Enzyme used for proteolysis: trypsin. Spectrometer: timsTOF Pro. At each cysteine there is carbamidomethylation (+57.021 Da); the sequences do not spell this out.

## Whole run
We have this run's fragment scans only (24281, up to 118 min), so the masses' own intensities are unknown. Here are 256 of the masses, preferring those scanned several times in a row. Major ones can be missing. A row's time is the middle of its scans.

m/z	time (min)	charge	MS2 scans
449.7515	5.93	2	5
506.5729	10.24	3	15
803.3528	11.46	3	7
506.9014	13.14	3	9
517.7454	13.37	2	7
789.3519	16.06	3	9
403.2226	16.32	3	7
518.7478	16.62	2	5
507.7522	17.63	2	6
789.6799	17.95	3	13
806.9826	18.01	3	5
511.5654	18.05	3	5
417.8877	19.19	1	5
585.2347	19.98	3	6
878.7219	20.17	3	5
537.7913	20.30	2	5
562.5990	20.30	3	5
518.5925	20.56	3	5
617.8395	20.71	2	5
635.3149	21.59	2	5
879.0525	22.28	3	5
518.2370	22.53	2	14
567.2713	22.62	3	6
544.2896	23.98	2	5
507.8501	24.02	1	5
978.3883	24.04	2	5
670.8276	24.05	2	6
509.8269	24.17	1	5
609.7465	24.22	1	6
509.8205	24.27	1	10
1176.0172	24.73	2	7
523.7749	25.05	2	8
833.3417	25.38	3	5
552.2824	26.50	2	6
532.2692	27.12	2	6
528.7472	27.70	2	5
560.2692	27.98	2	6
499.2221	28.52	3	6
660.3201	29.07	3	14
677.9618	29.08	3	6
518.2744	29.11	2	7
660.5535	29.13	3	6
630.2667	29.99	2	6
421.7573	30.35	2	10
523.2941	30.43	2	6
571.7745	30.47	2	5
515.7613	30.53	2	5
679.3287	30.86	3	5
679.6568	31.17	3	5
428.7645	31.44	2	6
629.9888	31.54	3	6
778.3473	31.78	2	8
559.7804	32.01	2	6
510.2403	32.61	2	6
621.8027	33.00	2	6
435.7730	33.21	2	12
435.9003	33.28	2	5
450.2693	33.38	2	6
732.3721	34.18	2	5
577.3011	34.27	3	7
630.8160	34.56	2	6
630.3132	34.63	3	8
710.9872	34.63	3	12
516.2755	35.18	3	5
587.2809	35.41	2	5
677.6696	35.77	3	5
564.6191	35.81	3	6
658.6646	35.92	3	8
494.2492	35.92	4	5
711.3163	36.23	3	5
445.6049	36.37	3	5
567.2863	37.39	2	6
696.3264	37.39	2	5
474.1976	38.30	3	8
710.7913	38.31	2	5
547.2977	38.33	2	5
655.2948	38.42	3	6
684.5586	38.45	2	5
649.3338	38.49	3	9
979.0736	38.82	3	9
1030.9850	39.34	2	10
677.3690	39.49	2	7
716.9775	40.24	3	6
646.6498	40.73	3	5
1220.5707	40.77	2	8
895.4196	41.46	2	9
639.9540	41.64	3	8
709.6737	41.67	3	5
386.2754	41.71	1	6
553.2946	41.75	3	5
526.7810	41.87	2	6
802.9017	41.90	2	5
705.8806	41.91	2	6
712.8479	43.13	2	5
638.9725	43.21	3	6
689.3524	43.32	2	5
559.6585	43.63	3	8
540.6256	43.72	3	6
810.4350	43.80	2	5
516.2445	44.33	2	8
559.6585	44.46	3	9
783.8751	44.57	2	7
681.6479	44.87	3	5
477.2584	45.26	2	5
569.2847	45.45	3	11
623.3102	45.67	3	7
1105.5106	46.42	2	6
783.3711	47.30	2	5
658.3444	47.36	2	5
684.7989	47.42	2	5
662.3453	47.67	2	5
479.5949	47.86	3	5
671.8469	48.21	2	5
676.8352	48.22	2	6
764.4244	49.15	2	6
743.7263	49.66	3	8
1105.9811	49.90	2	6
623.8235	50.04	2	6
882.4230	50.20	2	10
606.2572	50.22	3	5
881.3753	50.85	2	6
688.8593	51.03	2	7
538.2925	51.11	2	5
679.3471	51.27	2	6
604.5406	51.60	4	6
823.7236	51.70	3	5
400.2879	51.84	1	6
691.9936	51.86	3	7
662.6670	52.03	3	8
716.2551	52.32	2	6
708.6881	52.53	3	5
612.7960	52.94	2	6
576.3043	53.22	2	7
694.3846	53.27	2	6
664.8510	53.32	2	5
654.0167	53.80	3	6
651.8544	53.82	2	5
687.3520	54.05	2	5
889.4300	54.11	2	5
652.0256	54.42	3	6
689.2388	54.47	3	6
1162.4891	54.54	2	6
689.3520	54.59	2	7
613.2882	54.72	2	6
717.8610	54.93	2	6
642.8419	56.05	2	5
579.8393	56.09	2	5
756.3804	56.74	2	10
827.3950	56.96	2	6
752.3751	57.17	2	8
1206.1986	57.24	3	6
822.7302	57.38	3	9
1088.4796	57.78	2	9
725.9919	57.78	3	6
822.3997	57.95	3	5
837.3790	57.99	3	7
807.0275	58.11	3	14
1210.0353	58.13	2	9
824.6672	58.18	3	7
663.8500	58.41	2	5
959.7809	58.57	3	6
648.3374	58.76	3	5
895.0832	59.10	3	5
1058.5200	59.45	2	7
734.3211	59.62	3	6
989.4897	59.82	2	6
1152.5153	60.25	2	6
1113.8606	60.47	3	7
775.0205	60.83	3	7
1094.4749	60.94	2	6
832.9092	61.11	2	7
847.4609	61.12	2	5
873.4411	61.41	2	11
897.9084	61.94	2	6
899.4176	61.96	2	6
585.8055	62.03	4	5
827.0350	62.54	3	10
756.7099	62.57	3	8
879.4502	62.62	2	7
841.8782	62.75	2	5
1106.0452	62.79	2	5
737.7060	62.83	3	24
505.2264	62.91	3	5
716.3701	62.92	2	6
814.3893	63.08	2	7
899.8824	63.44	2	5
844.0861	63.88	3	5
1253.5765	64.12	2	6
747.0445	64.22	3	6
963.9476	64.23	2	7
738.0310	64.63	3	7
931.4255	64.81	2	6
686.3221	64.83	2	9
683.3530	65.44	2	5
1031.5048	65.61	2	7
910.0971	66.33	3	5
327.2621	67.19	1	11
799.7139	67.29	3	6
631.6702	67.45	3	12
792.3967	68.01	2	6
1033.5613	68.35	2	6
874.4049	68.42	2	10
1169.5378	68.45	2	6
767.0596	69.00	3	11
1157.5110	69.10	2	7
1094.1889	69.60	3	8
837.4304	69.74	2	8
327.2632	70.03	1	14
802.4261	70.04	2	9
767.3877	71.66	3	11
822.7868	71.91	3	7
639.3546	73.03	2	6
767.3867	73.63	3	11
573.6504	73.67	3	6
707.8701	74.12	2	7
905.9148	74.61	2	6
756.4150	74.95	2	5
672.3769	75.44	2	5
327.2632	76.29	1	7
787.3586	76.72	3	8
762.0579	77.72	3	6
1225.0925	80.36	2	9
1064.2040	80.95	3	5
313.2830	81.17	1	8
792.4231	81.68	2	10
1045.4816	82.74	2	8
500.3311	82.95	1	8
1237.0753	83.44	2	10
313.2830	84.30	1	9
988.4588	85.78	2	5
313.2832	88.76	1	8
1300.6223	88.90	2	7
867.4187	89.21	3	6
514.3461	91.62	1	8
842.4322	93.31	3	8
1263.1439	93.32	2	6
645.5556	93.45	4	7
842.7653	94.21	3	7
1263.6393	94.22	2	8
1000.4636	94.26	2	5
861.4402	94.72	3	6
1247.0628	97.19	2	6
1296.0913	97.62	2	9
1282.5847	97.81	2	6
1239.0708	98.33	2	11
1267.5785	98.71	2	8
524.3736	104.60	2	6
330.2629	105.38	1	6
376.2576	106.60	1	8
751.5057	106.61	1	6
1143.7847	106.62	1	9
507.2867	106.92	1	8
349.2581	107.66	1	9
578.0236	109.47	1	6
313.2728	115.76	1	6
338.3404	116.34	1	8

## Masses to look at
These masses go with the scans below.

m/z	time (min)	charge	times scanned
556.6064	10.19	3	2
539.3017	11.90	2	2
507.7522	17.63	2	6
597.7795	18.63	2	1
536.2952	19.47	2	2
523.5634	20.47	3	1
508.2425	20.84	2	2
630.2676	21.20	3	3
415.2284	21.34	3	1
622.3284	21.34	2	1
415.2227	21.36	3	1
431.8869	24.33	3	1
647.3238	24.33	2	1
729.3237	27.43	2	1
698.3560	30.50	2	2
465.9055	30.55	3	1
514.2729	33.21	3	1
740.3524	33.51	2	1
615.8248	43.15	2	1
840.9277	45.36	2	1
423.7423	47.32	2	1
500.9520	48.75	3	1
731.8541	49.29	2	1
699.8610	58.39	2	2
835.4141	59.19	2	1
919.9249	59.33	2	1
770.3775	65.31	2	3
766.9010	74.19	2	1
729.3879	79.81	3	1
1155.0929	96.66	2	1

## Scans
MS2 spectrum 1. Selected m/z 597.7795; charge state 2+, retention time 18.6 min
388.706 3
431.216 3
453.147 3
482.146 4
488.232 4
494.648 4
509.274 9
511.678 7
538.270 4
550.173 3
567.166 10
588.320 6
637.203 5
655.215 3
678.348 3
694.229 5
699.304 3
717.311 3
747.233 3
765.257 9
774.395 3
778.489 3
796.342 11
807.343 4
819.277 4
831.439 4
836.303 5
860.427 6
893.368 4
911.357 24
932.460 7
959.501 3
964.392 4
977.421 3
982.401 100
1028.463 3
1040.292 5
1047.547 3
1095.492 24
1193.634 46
Suggested sequence: VIADGDDYQAK
Certainty: 0.99
Labelled peaks: y4 at 509.274; y7 at 796.342; y8 at 911.357; y9 at 982.401; y10 at 1095.492; b9 at 977.421; y8-18 at 893.368; y9-18 at 964.392

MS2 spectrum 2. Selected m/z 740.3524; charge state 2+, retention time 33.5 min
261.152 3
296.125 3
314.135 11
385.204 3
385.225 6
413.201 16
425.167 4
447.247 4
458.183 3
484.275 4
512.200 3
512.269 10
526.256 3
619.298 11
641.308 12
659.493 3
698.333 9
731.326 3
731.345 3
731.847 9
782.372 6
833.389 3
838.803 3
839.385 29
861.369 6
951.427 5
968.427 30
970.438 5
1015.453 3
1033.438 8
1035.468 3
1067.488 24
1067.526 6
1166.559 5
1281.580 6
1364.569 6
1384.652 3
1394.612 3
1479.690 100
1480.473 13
Suggested sequence: PTDVVEGYGDVSNK
Certainty: 0.99
Labelled peaks: y2 at 261.152; y4 at 447.247; y6 at 619.298; y7 at 782.372; y8 at 839.385; y9 at 968.427; y10 at 1067.488; y11 at 1166.559; y12 at 1281.580; b3 at 314.135; b4 at 413.201; b5 at 512.269; b6 at 641.308; b7 at 698.333; b10 at 1033.438; b3-18 at 296.125; a4 at 385.204; a5 at 484.275; precursor-18^2+ at 731.345; precursor-17^2+ at 731.847; precursor at 1479.690

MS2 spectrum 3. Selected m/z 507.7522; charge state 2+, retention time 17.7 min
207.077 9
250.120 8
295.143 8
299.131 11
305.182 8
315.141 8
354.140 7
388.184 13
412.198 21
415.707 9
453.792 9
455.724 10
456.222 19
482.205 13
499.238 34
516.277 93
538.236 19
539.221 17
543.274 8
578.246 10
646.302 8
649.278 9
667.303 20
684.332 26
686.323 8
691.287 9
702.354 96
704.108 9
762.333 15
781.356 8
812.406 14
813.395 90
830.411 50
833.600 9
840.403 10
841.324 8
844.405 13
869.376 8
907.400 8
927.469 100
Suggested sequence: SPQWPNSAK
Certainty: 0.99
Labelled peaks: y3 at 305.182; y5 at 516.277; y6 at 702.354; y7 at 830.411; y7^2+ at 415.707; y8 at 927.469; b4 at 499.238; y7-18 at 812.406; y7-17 at 813.395; y8-17^2+ at 455.724; b3-18 at 295.143; b4-17 at 482.205; PQW internal at 412.198

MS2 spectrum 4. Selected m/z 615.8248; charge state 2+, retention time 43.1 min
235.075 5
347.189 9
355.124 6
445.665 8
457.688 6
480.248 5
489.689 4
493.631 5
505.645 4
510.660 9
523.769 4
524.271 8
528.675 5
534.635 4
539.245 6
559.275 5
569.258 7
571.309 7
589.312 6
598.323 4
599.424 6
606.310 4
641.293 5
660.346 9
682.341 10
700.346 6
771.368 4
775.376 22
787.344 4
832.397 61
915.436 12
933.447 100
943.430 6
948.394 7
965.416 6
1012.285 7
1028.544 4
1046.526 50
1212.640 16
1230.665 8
Suggested sequence: ALLTGDAELAEK
Certainty: 0.99
Labelled peaks: y3 at 347.189; y5 at 589.312; y6 at 660.346; y7 at 775.376; y8 at 832.397; y9 at 933.447; y10 at 1046.526; y10^2+ at 523.769; b6 at 571.309; b8 at 771.368; y9-18 at 915.436

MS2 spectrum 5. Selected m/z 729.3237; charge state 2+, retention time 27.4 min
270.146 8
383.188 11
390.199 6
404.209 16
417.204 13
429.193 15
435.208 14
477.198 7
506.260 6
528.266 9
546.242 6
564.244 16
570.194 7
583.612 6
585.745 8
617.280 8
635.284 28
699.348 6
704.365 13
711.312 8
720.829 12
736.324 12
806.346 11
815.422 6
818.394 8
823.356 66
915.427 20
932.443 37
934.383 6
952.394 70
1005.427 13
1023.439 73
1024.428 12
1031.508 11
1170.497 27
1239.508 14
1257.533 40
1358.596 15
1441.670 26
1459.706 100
Suggested sequence: VTSFAESTACDAAK
Certainty: 0.99
Labelled peaks: y4 at 404.209; y5 at 564.244; y6 at 635.284; y7 at 736.324; y8 at 823.356; y9 at 952.394; y10 at 1023.439; y11 at 1170.497; y11^2+ at 585.745; y12 at 1257.533; y13 at 1358.596; b5 at 506.260; y5-18 at 546.242; y6-18 at 617.280; y8-17 at 806.346; y9-18 at 934.383; y10-18 at 1005.427; y12-18 at 1239.508; b3-18 at 270.146; b4-18 at 417.204; precursor-17^2+ at 720.829

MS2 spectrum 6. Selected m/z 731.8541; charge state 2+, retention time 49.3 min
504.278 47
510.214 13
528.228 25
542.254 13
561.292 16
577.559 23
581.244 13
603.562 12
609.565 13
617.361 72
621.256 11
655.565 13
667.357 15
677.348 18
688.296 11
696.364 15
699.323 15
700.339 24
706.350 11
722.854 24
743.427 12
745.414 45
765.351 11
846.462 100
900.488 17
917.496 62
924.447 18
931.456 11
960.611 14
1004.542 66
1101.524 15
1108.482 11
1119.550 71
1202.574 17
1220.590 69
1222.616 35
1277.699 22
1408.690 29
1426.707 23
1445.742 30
Suggested sequence: ELTDSATQLSEIR
Certainty: 0.90
Labelled peaks: y4 at 504.278; y5 at 617.361; y6 at 745.414; y7 at 846.462; y8 at 917.496; y9 at 1004.542; y10 at 1119.550; y11 at 1220.590; y12^2+ at 667.357; y8-17 at 900.488; y10-18 at 1101.524; y11-18 at 1202.574; b5-18 at 528.228; precursor-18^2+ at 722.854

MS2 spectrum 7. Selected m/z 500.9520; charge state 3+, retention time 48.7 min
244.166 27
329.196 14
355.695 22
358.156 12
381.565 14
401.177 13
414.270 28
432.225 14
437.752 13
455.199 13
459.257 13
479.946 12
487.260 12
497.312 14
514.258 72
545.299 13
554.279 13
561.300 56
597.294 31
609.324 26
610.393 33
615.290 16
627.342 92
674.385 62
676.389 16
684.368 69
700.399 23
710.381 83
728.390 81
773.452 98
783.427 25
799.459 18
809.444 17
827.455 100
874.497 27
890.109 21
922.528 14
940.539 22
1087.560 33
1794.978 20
Suggested sequence: IREDLTVIM[+15.9949]VAPK
Certainty: 0.99
Labelled peaks: y2 at 244.166; y4 at 414.270; y5 at 561.300; y6 at 674.385; y7 at 773.452; y8 at 874.497; y8^2+ at 437.752; b4 at 514.258; b5 at 627.342; b6 at 728.390; b7 at 827.455; b8 at 940.539; b9 at 1087.560; b5-18 at 609.324; b6-18 at 710.381; b6-18^2+ at 355.695; b7-18 at 809.444; b8-18 at 922.528; a7 at 799.459; EDL internal at 358.156; RED internal at 401.177; VIM[+15.9949]V internal at 459.257

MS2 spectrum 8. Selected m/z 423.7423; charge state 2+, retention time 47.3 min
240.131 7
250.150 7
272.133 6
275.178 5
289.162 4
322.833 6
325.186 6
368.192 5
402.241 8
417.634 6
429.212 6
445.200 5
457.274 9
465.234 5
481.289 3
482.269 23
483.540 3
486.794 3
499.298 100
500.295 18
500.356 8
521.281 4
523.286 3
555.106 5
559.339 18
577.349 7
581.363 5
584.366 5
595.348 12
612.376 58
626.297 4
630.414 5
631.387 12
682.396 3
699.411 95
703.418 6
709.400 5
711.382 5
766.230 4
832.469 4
Suggested sequence: FSLPLNR
Certainty: 0.99
Labelled peaks: y2 at 289.162; y3 at 402.241; y4 at 499.298; y4^2+ at 250.150; y5 at 612.376; y6 at 699.411; y2-17 at 272.133; y4-17 at 482.269; y5-17 at 595.348; y6-17 at 682.396; PLN internal at 325.186

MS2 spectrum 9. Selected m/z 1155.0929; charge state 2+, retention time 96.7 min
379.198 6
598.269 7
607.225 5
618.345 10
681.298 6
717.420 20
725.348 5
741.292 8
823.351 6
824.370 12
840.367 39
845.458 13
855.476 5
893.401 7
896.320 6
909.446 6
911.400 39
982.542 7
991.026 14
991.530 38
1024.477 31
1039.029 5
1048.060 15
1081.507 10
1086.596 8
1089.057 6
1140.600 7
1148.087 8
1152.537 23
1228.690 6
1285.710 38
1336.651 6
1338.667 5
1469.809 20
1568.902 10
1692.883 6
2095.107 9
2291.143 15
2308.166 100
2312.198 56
Suggested sequence: DVNPDEAVAIGAAIQGAVLSGDVK
Certainty: 0.99
Labelled peaks: y6 at 618.345; y7 at 717.420; y9 at 845.458; y11 at 1086.596; y13 at 1228.690; y14 at 1285.710; y16 at 1469.809; y17 at 1568.902; y21^2+ at 991.026; y22 at 2095.107; y22^2+ at 1048.060; b7 at 741.292; b8 at 840.367; b9 at 911.400; b10 at 1024.477; b11 at 1081.507; b12 at 1152.537; b14 at 1336.651; y12-17 at 1140.600; y22-18^2+ at 1039.029; y23-17^2+ at 1089.057; b8-17 at 823.351; b9-18 at 893.401

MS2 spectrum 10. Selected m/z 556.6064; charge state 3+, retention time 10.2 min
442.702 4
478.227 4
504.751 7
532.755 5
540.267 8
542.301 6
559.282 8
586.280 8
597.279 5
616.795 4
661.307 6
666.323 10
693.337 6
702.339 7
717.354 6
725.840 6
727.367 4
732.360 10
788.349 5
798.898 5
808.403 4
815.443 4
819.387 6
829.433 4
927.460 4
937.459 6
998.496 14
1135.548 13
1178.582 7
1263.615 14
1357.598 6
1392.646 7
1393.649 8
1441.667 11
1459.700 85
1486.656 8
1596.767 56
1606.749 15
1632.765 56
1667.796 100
Suggested sequence: AHGAVDRAASAAGAGEEK
Certainty: 0.99
Labelled peaks: y7 at 661.307; y8 at 732.360; y9 at 819.387; y12^2+ at 559.282; y13^2+ at 616.795; y14^2+ at 666.323; y16 at 1459.700; y17 at 1596.767; y17^2+ at 798.898; b13 at 1135.548; b15 at 1263.615; b16 at 1392.646; y15-17^2+ at 693.337; precursor at 1667.796; b16 isotope at 1393.649

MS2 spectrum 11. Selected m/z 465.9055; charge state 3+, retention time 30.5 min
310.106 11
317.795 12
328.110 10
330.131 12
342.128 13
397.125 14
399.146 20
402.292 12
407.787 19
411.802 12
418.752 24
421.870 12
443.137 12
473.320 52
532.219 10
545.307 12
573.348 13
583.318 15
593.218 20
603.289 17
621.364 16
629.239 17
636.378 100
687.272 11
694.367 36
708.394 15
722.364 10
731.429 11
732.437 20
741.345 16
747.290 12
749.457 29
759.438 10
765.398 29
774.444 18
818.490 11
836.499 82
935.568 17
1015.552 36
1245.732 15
Suggested sequence: ETDDVSIYAVRK
Certainty: 0.99
Labelled peaks: y4 at 473.320; y5 at 636.378; y6 at 749.457; y7 at 836.499; y7^2+ at 418.752; y8 at 935.568; y10^2+ at 583.318; y6-17 at 732.437; y7-18 at 818.490; b3-18 at 328.110; b4-18 at 443.137; b6-18 at 629.239; DDV internal at 330.131

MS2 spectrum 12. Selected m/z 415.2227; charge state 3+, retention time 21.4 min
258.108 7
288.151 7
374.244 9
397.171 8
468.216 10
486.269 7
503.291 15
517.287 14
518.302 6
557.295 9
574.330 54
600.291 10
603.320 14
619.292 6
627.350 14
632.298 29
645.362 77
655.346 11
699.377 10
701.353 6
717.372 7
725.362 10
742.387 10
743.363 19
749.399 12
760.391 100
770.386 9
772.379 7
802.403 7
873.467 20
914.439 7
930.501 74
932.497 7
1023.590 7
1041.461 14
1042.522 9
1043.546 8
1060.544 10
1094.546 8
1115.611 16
Suggested sequence: IAEGLDAAERAK
Certainty: 0.99
Labelled peaks: y3 at 374.244; y4 at 503.291; y5 at 574.330; y6 at 645.362; y7 at 760.391; y8 at 873.467; y9 at 930.501; y4-17 at 486.269; y5-17 at 557.295; y6-18 at 627.350; y7-18 at 742.387; y7-17 at 743.363; y10-17 at 1042.522; AEG internal at 258.108

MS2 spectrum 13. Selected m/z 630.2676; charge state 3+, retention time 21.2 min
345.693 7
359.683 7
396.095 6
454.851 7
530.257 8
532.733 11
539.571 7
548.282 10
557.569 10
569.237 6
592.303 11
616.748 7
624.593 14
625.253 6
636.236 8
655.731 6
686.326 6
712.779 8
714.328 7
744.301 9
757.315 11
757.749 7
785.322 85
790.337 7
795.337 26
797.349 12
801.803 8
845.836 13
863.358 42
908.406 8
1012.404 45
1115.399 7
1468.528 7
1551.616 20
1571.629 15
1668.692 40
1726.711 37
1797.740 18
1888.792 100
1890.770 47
Suggested sequence: YGVGRSPCGCCSQCLK
Certainty: 0.90
Labelled peaks: y4 at 548.282; y6 at 795.337; y8 at 1012.404; y13^2+ at 785.322; y14 at 1668.692; y15^2+ at 863.358; y13-18 at 1551.616; precursor-17^3+ at 624.593

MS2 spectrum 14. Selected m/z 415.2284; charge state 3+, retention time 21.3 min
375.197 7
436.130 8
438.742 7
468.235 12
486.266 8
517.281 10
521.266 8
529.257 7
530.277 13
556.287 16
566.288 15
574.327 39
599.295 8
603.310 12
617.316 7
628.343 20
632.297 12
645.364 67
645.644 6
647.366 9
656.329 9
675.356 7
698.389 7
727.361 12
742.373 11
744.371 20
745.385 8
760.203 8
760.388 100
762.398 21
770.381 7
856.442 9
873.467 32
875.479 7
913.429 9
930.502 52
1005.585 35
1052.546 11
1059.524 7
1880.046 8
The same precursor as scan 12 and at about the same time. Recurring here: scan 12's y5, y6, y7, y8 and y9.
Suggested sequence: IAEGLDAAERAK
Certainty: 0.99
Labelled peaks: y5 at 574.327; y6 at 645.364; y7 at 760.388; y8 at 873.467; y9 at 930.502; y10 at 1059.524; y10^2+ at 530.277; b6 at 599.295; y4-17 at 486.266; y6-17 at 628.343; y7-18 at 742.373; y8-17 at 856.442; y10-18^2+ at 521.266

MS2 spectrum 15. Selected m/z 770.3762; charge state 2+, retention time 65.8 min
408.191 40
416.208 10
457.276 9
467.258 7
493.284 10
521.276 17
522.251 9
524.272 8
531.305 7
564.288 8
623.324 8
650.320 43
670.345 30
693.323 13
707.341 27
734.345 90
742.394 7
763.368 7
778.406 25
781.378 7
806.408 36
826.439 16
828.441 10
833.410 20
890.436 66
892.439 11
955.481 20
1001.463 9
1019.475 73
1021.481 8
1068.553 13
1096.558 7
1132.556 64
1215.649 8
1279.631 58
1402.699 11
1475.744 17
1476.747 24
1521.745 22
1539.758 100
Suggested sequence: M[+15.9949]LFLEGVPDM[+15.9949]VTR
Certainty: 0.99
Labelled peaks: y6 at 734.345; y7 at 833.410; y8 at 890.436; y9 at 1019.475; y10 at 1132.556; y11 at 1279.631; b3 at 408.191; b4 at 521.276; b5 at 650.320; b6 at 707.341; b7 at 806.408; y6-64 at 670.345; y8-64 at 826.439; y9-64 at 955.481; y9-18 at 1001.463; b4-64 at 457.276; a4 at 493.284

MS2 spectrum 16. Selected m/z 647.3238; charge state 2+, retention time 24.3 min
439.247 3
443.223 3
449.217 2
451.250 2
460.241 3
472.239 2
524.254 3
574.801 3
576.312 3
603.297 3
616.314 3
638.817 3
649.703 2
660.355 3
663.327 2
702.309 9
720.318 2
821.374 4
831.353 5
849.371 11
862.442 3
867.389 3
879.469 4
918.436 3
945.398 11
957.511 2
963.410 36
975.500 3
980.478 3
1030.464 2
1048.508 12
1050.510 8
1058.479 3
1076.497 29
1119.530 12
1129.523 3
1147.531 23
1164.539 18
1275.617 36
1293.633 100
Suggested sequence: ETADRFENIAK
Certainty: 0.99
Labelled peaks: y7^2+ at 439.247; b7 at 849.371; b8 at 963.410; b9 at 1076.497; b10 at 1147.531; b6-18 at 702.309; b7-18 at 831.353; b8-18 at 945.398; b9-18 at 1058.479; b10-18 at 1129.523; a7 at 821.374; a9 at 1048.508; a10 at 1119.530; precursor-17^2+ at 638.817; precursor at 1293.633

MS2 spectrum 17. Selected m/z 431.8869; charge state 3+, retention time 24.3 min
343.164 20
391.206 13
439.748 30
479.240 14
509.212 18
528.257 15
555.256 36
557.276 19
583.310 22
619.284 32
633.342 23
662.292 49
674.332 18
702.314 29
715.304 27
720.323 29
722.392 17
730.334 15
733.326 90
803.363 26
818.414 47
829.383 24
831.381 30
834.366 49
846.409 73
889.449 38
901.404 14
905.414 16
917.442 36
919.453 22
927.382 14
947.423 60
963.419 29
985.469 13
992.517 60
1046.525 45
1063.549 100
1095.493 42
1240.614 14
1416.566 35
Suggested sequence: ETADRFENIAK
Certainty: 0.90
Labelled peaks: y8 at 992.517; y9 at 1063.549; b6 at 720.323; b8 at 963.419; y9-17 at 1046.525; b5-18 at 555.256; b6-18 at 702.314

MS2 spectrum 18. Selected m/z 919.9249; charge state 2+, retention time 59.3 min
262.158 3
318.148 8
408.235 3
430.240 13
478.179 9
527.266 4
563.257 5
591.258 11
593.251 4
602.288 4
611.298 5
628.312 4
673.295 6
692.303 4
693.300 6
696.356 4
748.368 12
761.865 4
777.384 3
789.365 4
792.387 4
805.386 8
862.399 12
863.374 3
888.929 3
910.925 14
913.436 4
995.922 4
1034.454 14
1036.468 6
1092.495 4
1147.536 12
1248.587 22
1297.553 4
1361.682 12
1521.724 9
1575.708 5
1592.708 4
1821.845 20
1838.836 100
Suggested sequence: M[+15.9949]VACLTLDGNFGNPASR
Certainty: 0.90
Labelled peaks: y4 at 430.240; y7 at 748.368; y8 at 862.399; y10 at 1034.454; y11 at 1147.536; y12 at 1248.587; y13 at 1361.682; y14 at 1521.724; y15 at 1592.708; b3 at 318.148; b4 at 478.179; b5 at 591.258; b6 at 692.303; b7 at 805.386; y15-17 at 1575.708; b6-64 at 628.312; b9-64 at 913.436; precursor-18^2+ at 910.925; precursor at 1838.836

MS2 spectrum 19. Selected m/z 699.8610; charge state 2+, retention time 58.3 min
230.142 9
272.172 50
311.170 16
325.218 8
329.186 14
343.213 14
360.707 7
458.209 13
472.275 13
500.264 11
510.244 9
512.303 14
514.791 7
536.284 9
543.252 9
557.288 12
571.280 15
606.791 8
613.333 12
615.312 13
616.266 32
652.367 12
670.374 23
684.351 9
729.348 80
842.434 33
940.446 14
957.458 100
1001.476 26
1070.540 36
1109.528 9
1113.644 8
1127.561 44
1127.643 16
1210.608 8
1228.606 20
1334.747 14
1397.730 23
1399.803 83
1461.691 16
Suggested sequence: AVTGIDILDNDPR
Certainty: 0.99
Labelled peaks: y2 at 272.172; y5 at 616.266; y6 at 729.348; y7 at 842.434; y8 at 957.458; y9 at 1070.540; y11 at 1228.606; b4 at 329.186; b6 at 557.288; b7 at 670.374; b11 at 1127.561; y8-17 at 940.446; y11-18 at 1210.608; b4-18 at 311.170; b7-18 at 652.367; b11-18 at 1109.528

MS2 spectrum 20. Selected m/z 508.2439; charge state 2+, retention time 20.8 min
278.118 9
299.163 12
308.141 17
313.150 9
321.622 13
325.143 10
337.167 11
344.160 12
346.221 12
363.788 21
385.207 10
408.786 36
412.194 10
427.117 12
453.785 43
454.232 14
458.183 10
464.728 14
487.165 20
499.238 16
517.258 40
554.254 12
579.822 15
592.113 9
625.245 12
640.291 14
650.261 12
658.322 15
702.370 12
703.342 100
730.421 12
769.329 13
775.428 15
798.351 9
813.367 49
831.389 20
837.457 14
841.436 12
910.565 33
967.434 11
Compared with scan 3, this peptide measures about 0.98 Da heavier. Shared peaks include that scan's b4. Shifted by that mass: that scan's y5 to 517.258, y6 to 703.342, y7 to 831.389.
Suggested sequence: SPQWPN[+0.9840]SAK
Certainty: 0.90
Labelled peaks: y5 at 517.258; y6 at 703.342; y7 at 831.389; y8^2+ at 464.728; b3 at 313.150; b4 at 499.238; b7 at 798.351; PQW internal at 412.194

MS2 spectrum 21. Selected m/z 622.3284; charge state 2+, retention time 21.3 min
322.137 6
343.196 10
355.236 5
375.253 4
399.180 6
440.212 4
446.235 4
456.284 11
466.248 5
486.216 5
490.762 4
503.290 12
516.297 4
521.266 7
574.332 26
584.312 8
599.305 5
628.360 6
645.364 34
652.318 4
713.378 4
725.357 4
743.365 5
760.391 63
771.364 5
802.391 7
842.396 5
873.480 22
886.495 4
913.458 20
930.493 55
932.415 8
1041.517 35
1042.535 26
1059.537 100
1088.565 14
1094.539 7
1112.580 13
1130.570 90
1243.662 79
The same neutral mass as scan 12, at another charge and at about the same time. Shared peaks include that scan's y4, y5, y6, y7, y8 and y9.
Suggested sequence: IAEGLDAAERAK
Certainty: 0.99
Labelled peaks: y4 at 503.290; y5 at 574.332; y6 at 645.364; y7 at 760.391; y8 at 873.480; y9 at 930.493; y10 at 1059.537; y11 at 1130.570; b6 at 599.305; y7-17 at 743.365; y9-17 at 913.458; y10-18 at 1041.517; y10-18^2+ at 521.266; y11-18 at 1112.580; b7-18 at 652.318; precursor at 1243.662

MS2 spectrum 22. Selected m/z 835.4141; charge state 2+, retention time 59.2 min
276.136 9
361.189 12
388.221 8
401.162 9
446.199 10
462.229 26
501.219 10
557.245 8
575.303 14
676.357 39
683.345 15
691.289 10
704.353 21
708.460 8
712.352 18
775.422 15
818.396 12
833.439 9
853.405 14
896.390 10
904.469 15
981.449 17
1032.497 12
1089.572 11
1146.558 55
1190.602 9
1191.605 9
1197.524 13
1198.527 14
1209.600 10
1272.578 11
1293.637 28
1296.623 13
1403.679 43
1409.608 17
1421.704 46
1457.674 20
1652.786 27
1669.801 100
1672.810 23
Suggested sequence: TFQFGGQEVTIETGR
Certainty: 0.99
Labelled peaks: y4 at 462.229; y6 at 676.357; y7 at 775.422; y7^2+ at 388.221; y8 at 904.469; y10 at 1089.572; y11 at 1146.558; y12 at 1293.637; y13 at 1421.704; y13-18 at 1403.679; b11-18 at 1190.602; precursor at 1669.801; b11-18 isotope at 1191.605

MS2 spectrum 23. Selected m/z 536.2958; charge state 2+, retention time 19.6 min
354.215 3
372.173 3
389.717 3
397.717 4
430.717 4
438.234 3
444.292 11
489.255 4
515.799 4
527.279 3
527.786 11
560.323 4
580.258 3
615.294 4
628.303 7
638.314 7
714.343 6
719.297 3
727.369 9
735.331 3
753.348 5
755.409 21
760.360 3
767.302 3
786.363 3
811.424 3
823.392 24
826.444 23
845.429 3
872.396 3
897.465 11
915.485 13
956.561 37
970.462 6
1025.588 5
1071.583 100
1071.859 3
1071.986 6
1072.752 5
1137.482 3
Suggested sequence: DLAGRDVVAR
Certainty: 0.99
Labelled peaks: y4 at 444.292; y9 at 956.561; b6 at 628.303; b7 at 727.369; b8 at 826.444; b9 at 897.465; y7-17 at 755.409; precursor-17^2+ at 527.786; precursor at 1071.583

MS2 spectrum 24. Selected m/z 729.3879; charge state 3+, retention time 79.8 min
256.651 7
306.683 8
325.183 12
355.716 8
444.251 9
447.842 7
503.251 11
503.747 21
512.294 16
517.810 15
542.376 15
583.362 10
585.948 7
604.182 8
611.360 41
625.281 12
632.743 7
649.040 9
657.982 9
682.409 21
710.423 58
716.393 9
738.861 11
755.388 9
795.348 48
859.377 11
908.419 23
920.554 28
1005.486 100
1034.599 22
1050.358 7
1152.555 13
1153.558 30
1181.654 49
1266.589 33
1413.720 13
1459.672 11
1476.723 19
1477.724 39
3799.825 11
Suggested sequence: RLGANVVPINFPIGAEDEFK
Certainty: 0.90
Labelled peaks: y7 at 795.348; y8 at 908.419; y9 at 1005.486; y9^2+ at 503.251; y10 at 1152.555; y11 at 1266.589; y13 at 1476.723; y13^2+ at 738.861; b5 at 512.294; b5^2+ at 256.651; b6 at 611.360; b7 at 710.423; b7^2+ at 355.716; b9 at 920.554; b10 at 1034.599; b10^2+ at 517.810; b11 at 1181.654; y11-17^2+ at 625.281; y13-17 at 1459.672; b14-17^2+ at 716.393; a6 at 583.362; PIN internal at 325.183

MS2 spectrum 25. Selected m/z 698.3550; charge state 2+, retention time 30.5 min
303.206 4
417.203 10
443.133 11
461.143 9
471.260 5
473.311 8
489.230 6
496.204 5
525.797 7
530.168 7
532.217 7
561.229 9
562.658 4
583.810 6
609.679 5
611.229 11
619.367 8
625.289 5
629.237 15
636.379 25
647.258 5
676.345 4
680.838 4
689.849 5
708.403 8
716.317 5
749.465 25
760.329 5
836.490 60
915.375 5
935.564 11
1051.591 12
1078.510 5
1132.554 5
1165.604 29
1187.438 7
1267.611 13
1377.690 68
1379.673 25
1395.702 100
Same neutral mass as scan 11, at another charge and at about the same time. Recurring here: that scan's y4, y5, y6, y7 and y8.
Suggested sequence: ETDDVSIYAVRK
Certainty: 0.99
Labelled peaks: y2 at 303.206; y4 at 473.311; y5 at 636.379; y6 at 749.465; y7 at 836.490; y8 at 935.564; y9^2+ at 525.797; y10 at 1165.604; b4 at 461.143; b6 at 647.258; b7 at 760.329; b11^2+ at 625.289; y5-17 at 619.367; b4-18 at 443.133; b6-18 at 629.237; precursor-17^2+ at 689.849; precursor at 1395.702

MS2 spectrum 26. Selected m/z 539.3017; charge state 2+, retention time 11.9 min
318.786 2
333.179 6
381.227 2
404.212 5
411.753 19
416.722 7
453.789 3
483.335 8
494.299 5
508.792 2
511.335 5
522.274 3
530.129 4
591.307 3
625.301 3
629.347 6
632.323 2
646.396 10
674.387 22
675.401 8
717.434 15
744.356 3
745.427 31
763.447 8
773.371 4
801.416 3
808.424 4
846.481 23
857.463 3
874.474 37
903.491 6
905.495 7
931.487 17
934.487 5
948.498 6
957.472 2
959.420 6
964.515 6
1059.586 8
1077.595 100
Suggested sequence: IRQLYAEGK
Certainty: 0.99
Labelled peaks: y3 at 333.179; y4 at 404.212; y7 at 808.424; y8 at 964.515; b4 at 511.335; b5 at 674.387; b6 at 745.427; b7 at 874.474; b8 at 931.487; b3-17 at 381.227; b4-17 at 494.299; b7-17 at 857.463; a4 at 483.335; a5 at 646.396; a6 at 717.434; a7 at 846.481; precursor at 1077.595

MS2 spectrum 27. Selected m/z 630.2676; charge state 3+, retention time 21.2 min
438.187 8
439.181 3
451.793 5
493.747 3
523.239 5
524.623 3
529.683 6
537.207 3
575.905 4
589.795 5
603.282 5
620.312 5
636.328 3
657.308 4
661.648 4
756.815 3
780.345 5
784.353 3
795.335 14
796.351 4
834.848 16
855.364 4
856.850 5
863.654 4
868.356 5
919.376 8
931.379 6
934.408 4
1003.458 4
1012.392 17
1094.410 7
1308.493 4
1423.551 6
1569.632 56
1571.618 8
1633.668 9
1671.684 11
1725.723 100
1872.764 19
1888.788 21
Suggested sequence: YGVGRSPCGCCSQCLK
Certainty: 0.99
Labelled peaks: y6 at 795.335; y8 at 1012.392; y12^2+ at 756.815; y13 at 1569.632; y14^2+ at 834.848; y15 at 1725.723; b6 at 620.312; b9 at 934.408; b6-17 at 603.282; precursor at 1888.788

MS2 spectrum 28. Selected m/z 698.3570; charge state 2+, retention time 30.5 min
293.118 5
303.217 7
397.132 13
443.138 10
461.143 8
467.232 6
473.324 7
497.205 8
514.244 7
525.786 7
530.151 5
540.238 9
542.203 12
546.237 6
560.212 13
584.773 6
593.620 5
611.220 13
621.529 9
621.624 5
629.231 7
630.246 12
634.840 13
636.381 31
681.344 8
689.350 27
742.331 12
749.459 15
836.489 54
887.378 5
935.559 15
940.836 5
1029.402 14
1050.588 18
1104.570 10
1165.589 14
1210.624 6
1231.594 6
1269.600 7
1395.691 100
The same precursor as scan 25 and at about the same time. Recurring here: that scan's b4, y5, y6, y7, y8, y9^2+ and y10.
Suggested sequence: ETDDVSIYAVRK
Certainty: 0.99
Labelled peaks: y2 at 303.217; y4 at 473.324; y5 at 636.381; y6 at 749.459; y7 at 836.489; y8 at 935.559; y9 at 1050.588; y9^2+ at 525.786; y10 at 1165.589; b4 at 461.143; b5 at 560.212; b4-18 at 443.138; b5-18 at 542.203; b6-18 at 629.231; b7-18 at 742.331; b11-18 at 1231.594; precursor-18^2+ at 689.350; precursor at 1395.691

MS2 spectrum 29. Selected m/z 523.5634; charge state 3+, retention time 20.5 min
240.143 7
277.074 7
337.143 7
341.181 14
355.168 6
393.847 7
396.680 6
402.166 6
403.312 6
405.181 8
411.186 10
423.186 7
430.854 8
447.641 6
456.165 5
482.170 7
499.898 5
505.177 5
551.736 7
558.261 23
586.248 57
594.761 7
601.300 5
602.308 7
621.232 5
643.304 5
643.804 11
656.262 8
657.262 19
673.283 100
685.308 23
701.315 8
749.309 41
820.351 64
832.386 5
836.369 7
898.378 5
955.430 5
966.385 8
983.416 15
Suggested sequence: TREGNDFYYEM[+15.9949]K
Certainty: 0.99
Labelled peaks: y3 at 423.186; y4 at 586.248; y5 at 749.309; y10^2+ at 656.262; b5 at 558.261; b6 at 673.283; b6^2+ at 337.143; b7 at 820.351; b8 at 983.416; y5-64 at 685.308; b2-18 at 240.143; b7-17^2+ at 402.166; b8-17 at 966.385

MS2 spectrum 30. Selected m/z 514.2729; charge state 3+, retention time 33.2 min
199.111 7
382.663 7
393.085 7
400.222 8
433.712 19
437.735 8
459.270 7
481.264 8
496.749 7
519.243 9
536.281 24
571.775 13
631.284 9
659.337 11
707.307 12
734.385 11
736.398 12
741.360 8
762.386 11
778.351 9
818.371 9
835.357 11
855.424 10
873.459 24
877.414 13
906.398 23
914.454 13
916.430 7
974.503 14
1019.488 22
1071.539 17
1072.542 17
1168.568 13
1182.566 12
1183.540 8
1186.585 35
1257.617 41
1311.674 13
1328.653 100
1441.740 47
Suggested sequence: VLAADPTHGQAGIYK
Certainty: 0.99
Labelled peaks: y7 at 736.398; y8 at 873.459; y9 at 974.503; y10^2+ at 536.281; y11 at 1186.585; y12 at 1257.617; y13 at 1328.653; y14 at 1441.740; y11-18 at 1168.568

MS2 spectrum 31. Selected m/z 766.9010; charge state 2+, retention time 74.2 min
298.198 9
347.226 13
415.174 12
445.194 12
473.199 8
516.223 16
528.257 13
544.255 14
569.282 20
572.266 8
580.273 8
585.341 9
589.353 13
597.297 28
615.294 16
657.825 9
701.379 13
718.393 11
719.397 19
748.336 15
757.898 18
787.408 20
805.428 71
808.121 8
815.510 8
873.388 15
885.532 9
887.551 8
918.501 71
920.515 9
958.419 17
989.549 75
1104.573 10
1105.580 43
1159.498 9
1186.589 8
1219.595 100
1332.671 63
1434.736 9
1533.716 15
Suggested sequence: VTIDDALSEEILSK
Certainty: 0.99
Labelled peaks: y3 at 347.226; y5 at 589.353; y6 at 718.393; y7 at 805.428; y8 at 918.501; y9 at 989.549; y10 at 1104.573; y11 at 1219.595; y12 at 1332.671; b5 at 544.255; b6 at 615.294; b11 at 1186.589; y6-17 at 701.379; y7-18 at 787.408; b6-18 at 597.297; precursor-18^2+ at 757.898

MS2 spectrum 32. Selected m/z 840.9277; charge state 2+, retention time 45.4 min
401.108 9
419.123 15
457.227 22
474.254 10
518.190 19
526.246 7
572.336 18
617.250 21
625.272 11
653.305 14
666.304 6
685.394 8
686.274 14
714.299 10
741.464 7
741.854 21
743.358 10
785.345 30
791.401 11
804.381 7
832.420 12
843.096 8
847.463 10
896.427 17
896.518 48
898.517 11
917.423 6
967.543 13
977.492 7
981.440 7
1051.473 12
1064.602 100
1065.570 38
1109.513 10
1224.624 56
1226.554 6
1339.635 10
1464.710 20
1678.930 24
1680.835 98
Suggested sequence: VVEECPAPNLPASVAK
Certainty: 0.90
Labelled peaks: y6 at 572.336; y9 at 896.518; y10 at 967.543; y11 at 1064.602; y12 at 1224.624; y14^2+ at 741.854; y15^2+ at 791.401; b4 at 457.227; b5 at 617.250; b6 at 714.299; b7 at 785.345; b10 at 1109.513; y14-18 at 1464.710; precursor-17^2+ at 832.420; precursor at 1680.835; VEEC internal at 518.190

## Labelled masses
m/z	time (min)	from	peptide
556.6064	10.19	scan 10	AHGAVDRAASAAGAGEEK
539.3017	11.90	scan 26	IRQLYAEGK
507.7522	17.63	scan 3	SPQWPNSAK
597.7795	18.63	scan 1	VIADGDDYQAK
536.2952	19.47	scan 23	DLAGRDVVAR
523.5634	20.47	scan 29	TREGNDFYYEM[+15.9949]K
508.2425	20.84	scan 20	SPQWPN[+0.9840]SAK
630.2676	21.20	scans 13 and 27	YGVGRSPCGCCSQCLK
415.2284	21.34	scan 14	IAEGLDAAERAK
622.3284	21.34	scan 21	IAEGLDAAERAK
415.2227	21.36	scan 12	IAEGLDAAERAK
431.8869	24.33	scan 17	ETADRFENIAK
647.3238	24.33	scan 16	ETADRFENIAK
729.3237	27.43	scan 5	VTSFAESTACDAAK
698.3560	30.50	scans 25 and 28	ETDDVSIYAVRK
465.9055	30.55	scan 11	ETDDVSIYAVRK
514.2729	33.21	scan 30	VLAADPTHGQAGIYK
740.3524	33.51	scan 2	PTDVVEGYGDVSNK
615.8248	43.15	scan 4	ALLTGDAELAEK
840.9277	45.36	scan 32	VVEECPAPNLPASVAK
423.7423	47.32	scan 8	FSLPLNR
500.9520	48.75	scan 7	IREDLTVIM[+15.9949]VAPK
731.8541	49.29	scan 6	ELTDSATQLSEIR
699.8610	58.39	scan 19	AVTGIDILDNDPR
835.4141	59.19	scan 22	TFQFGGQEVTIETGR
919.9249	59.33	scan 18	M[+15.9949]VACLTLDGNFGNPASR
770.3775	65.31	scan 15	M[+15.9949]LFLEGVPDM[+15.9949]VTR
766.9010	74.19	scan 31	VTIDDALSEEILSK
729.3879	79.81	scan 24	RLGANVVPINFPIGAEDEFK
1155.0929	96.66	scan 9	DVNPDEAVAIGAAIQGAVLSGDVK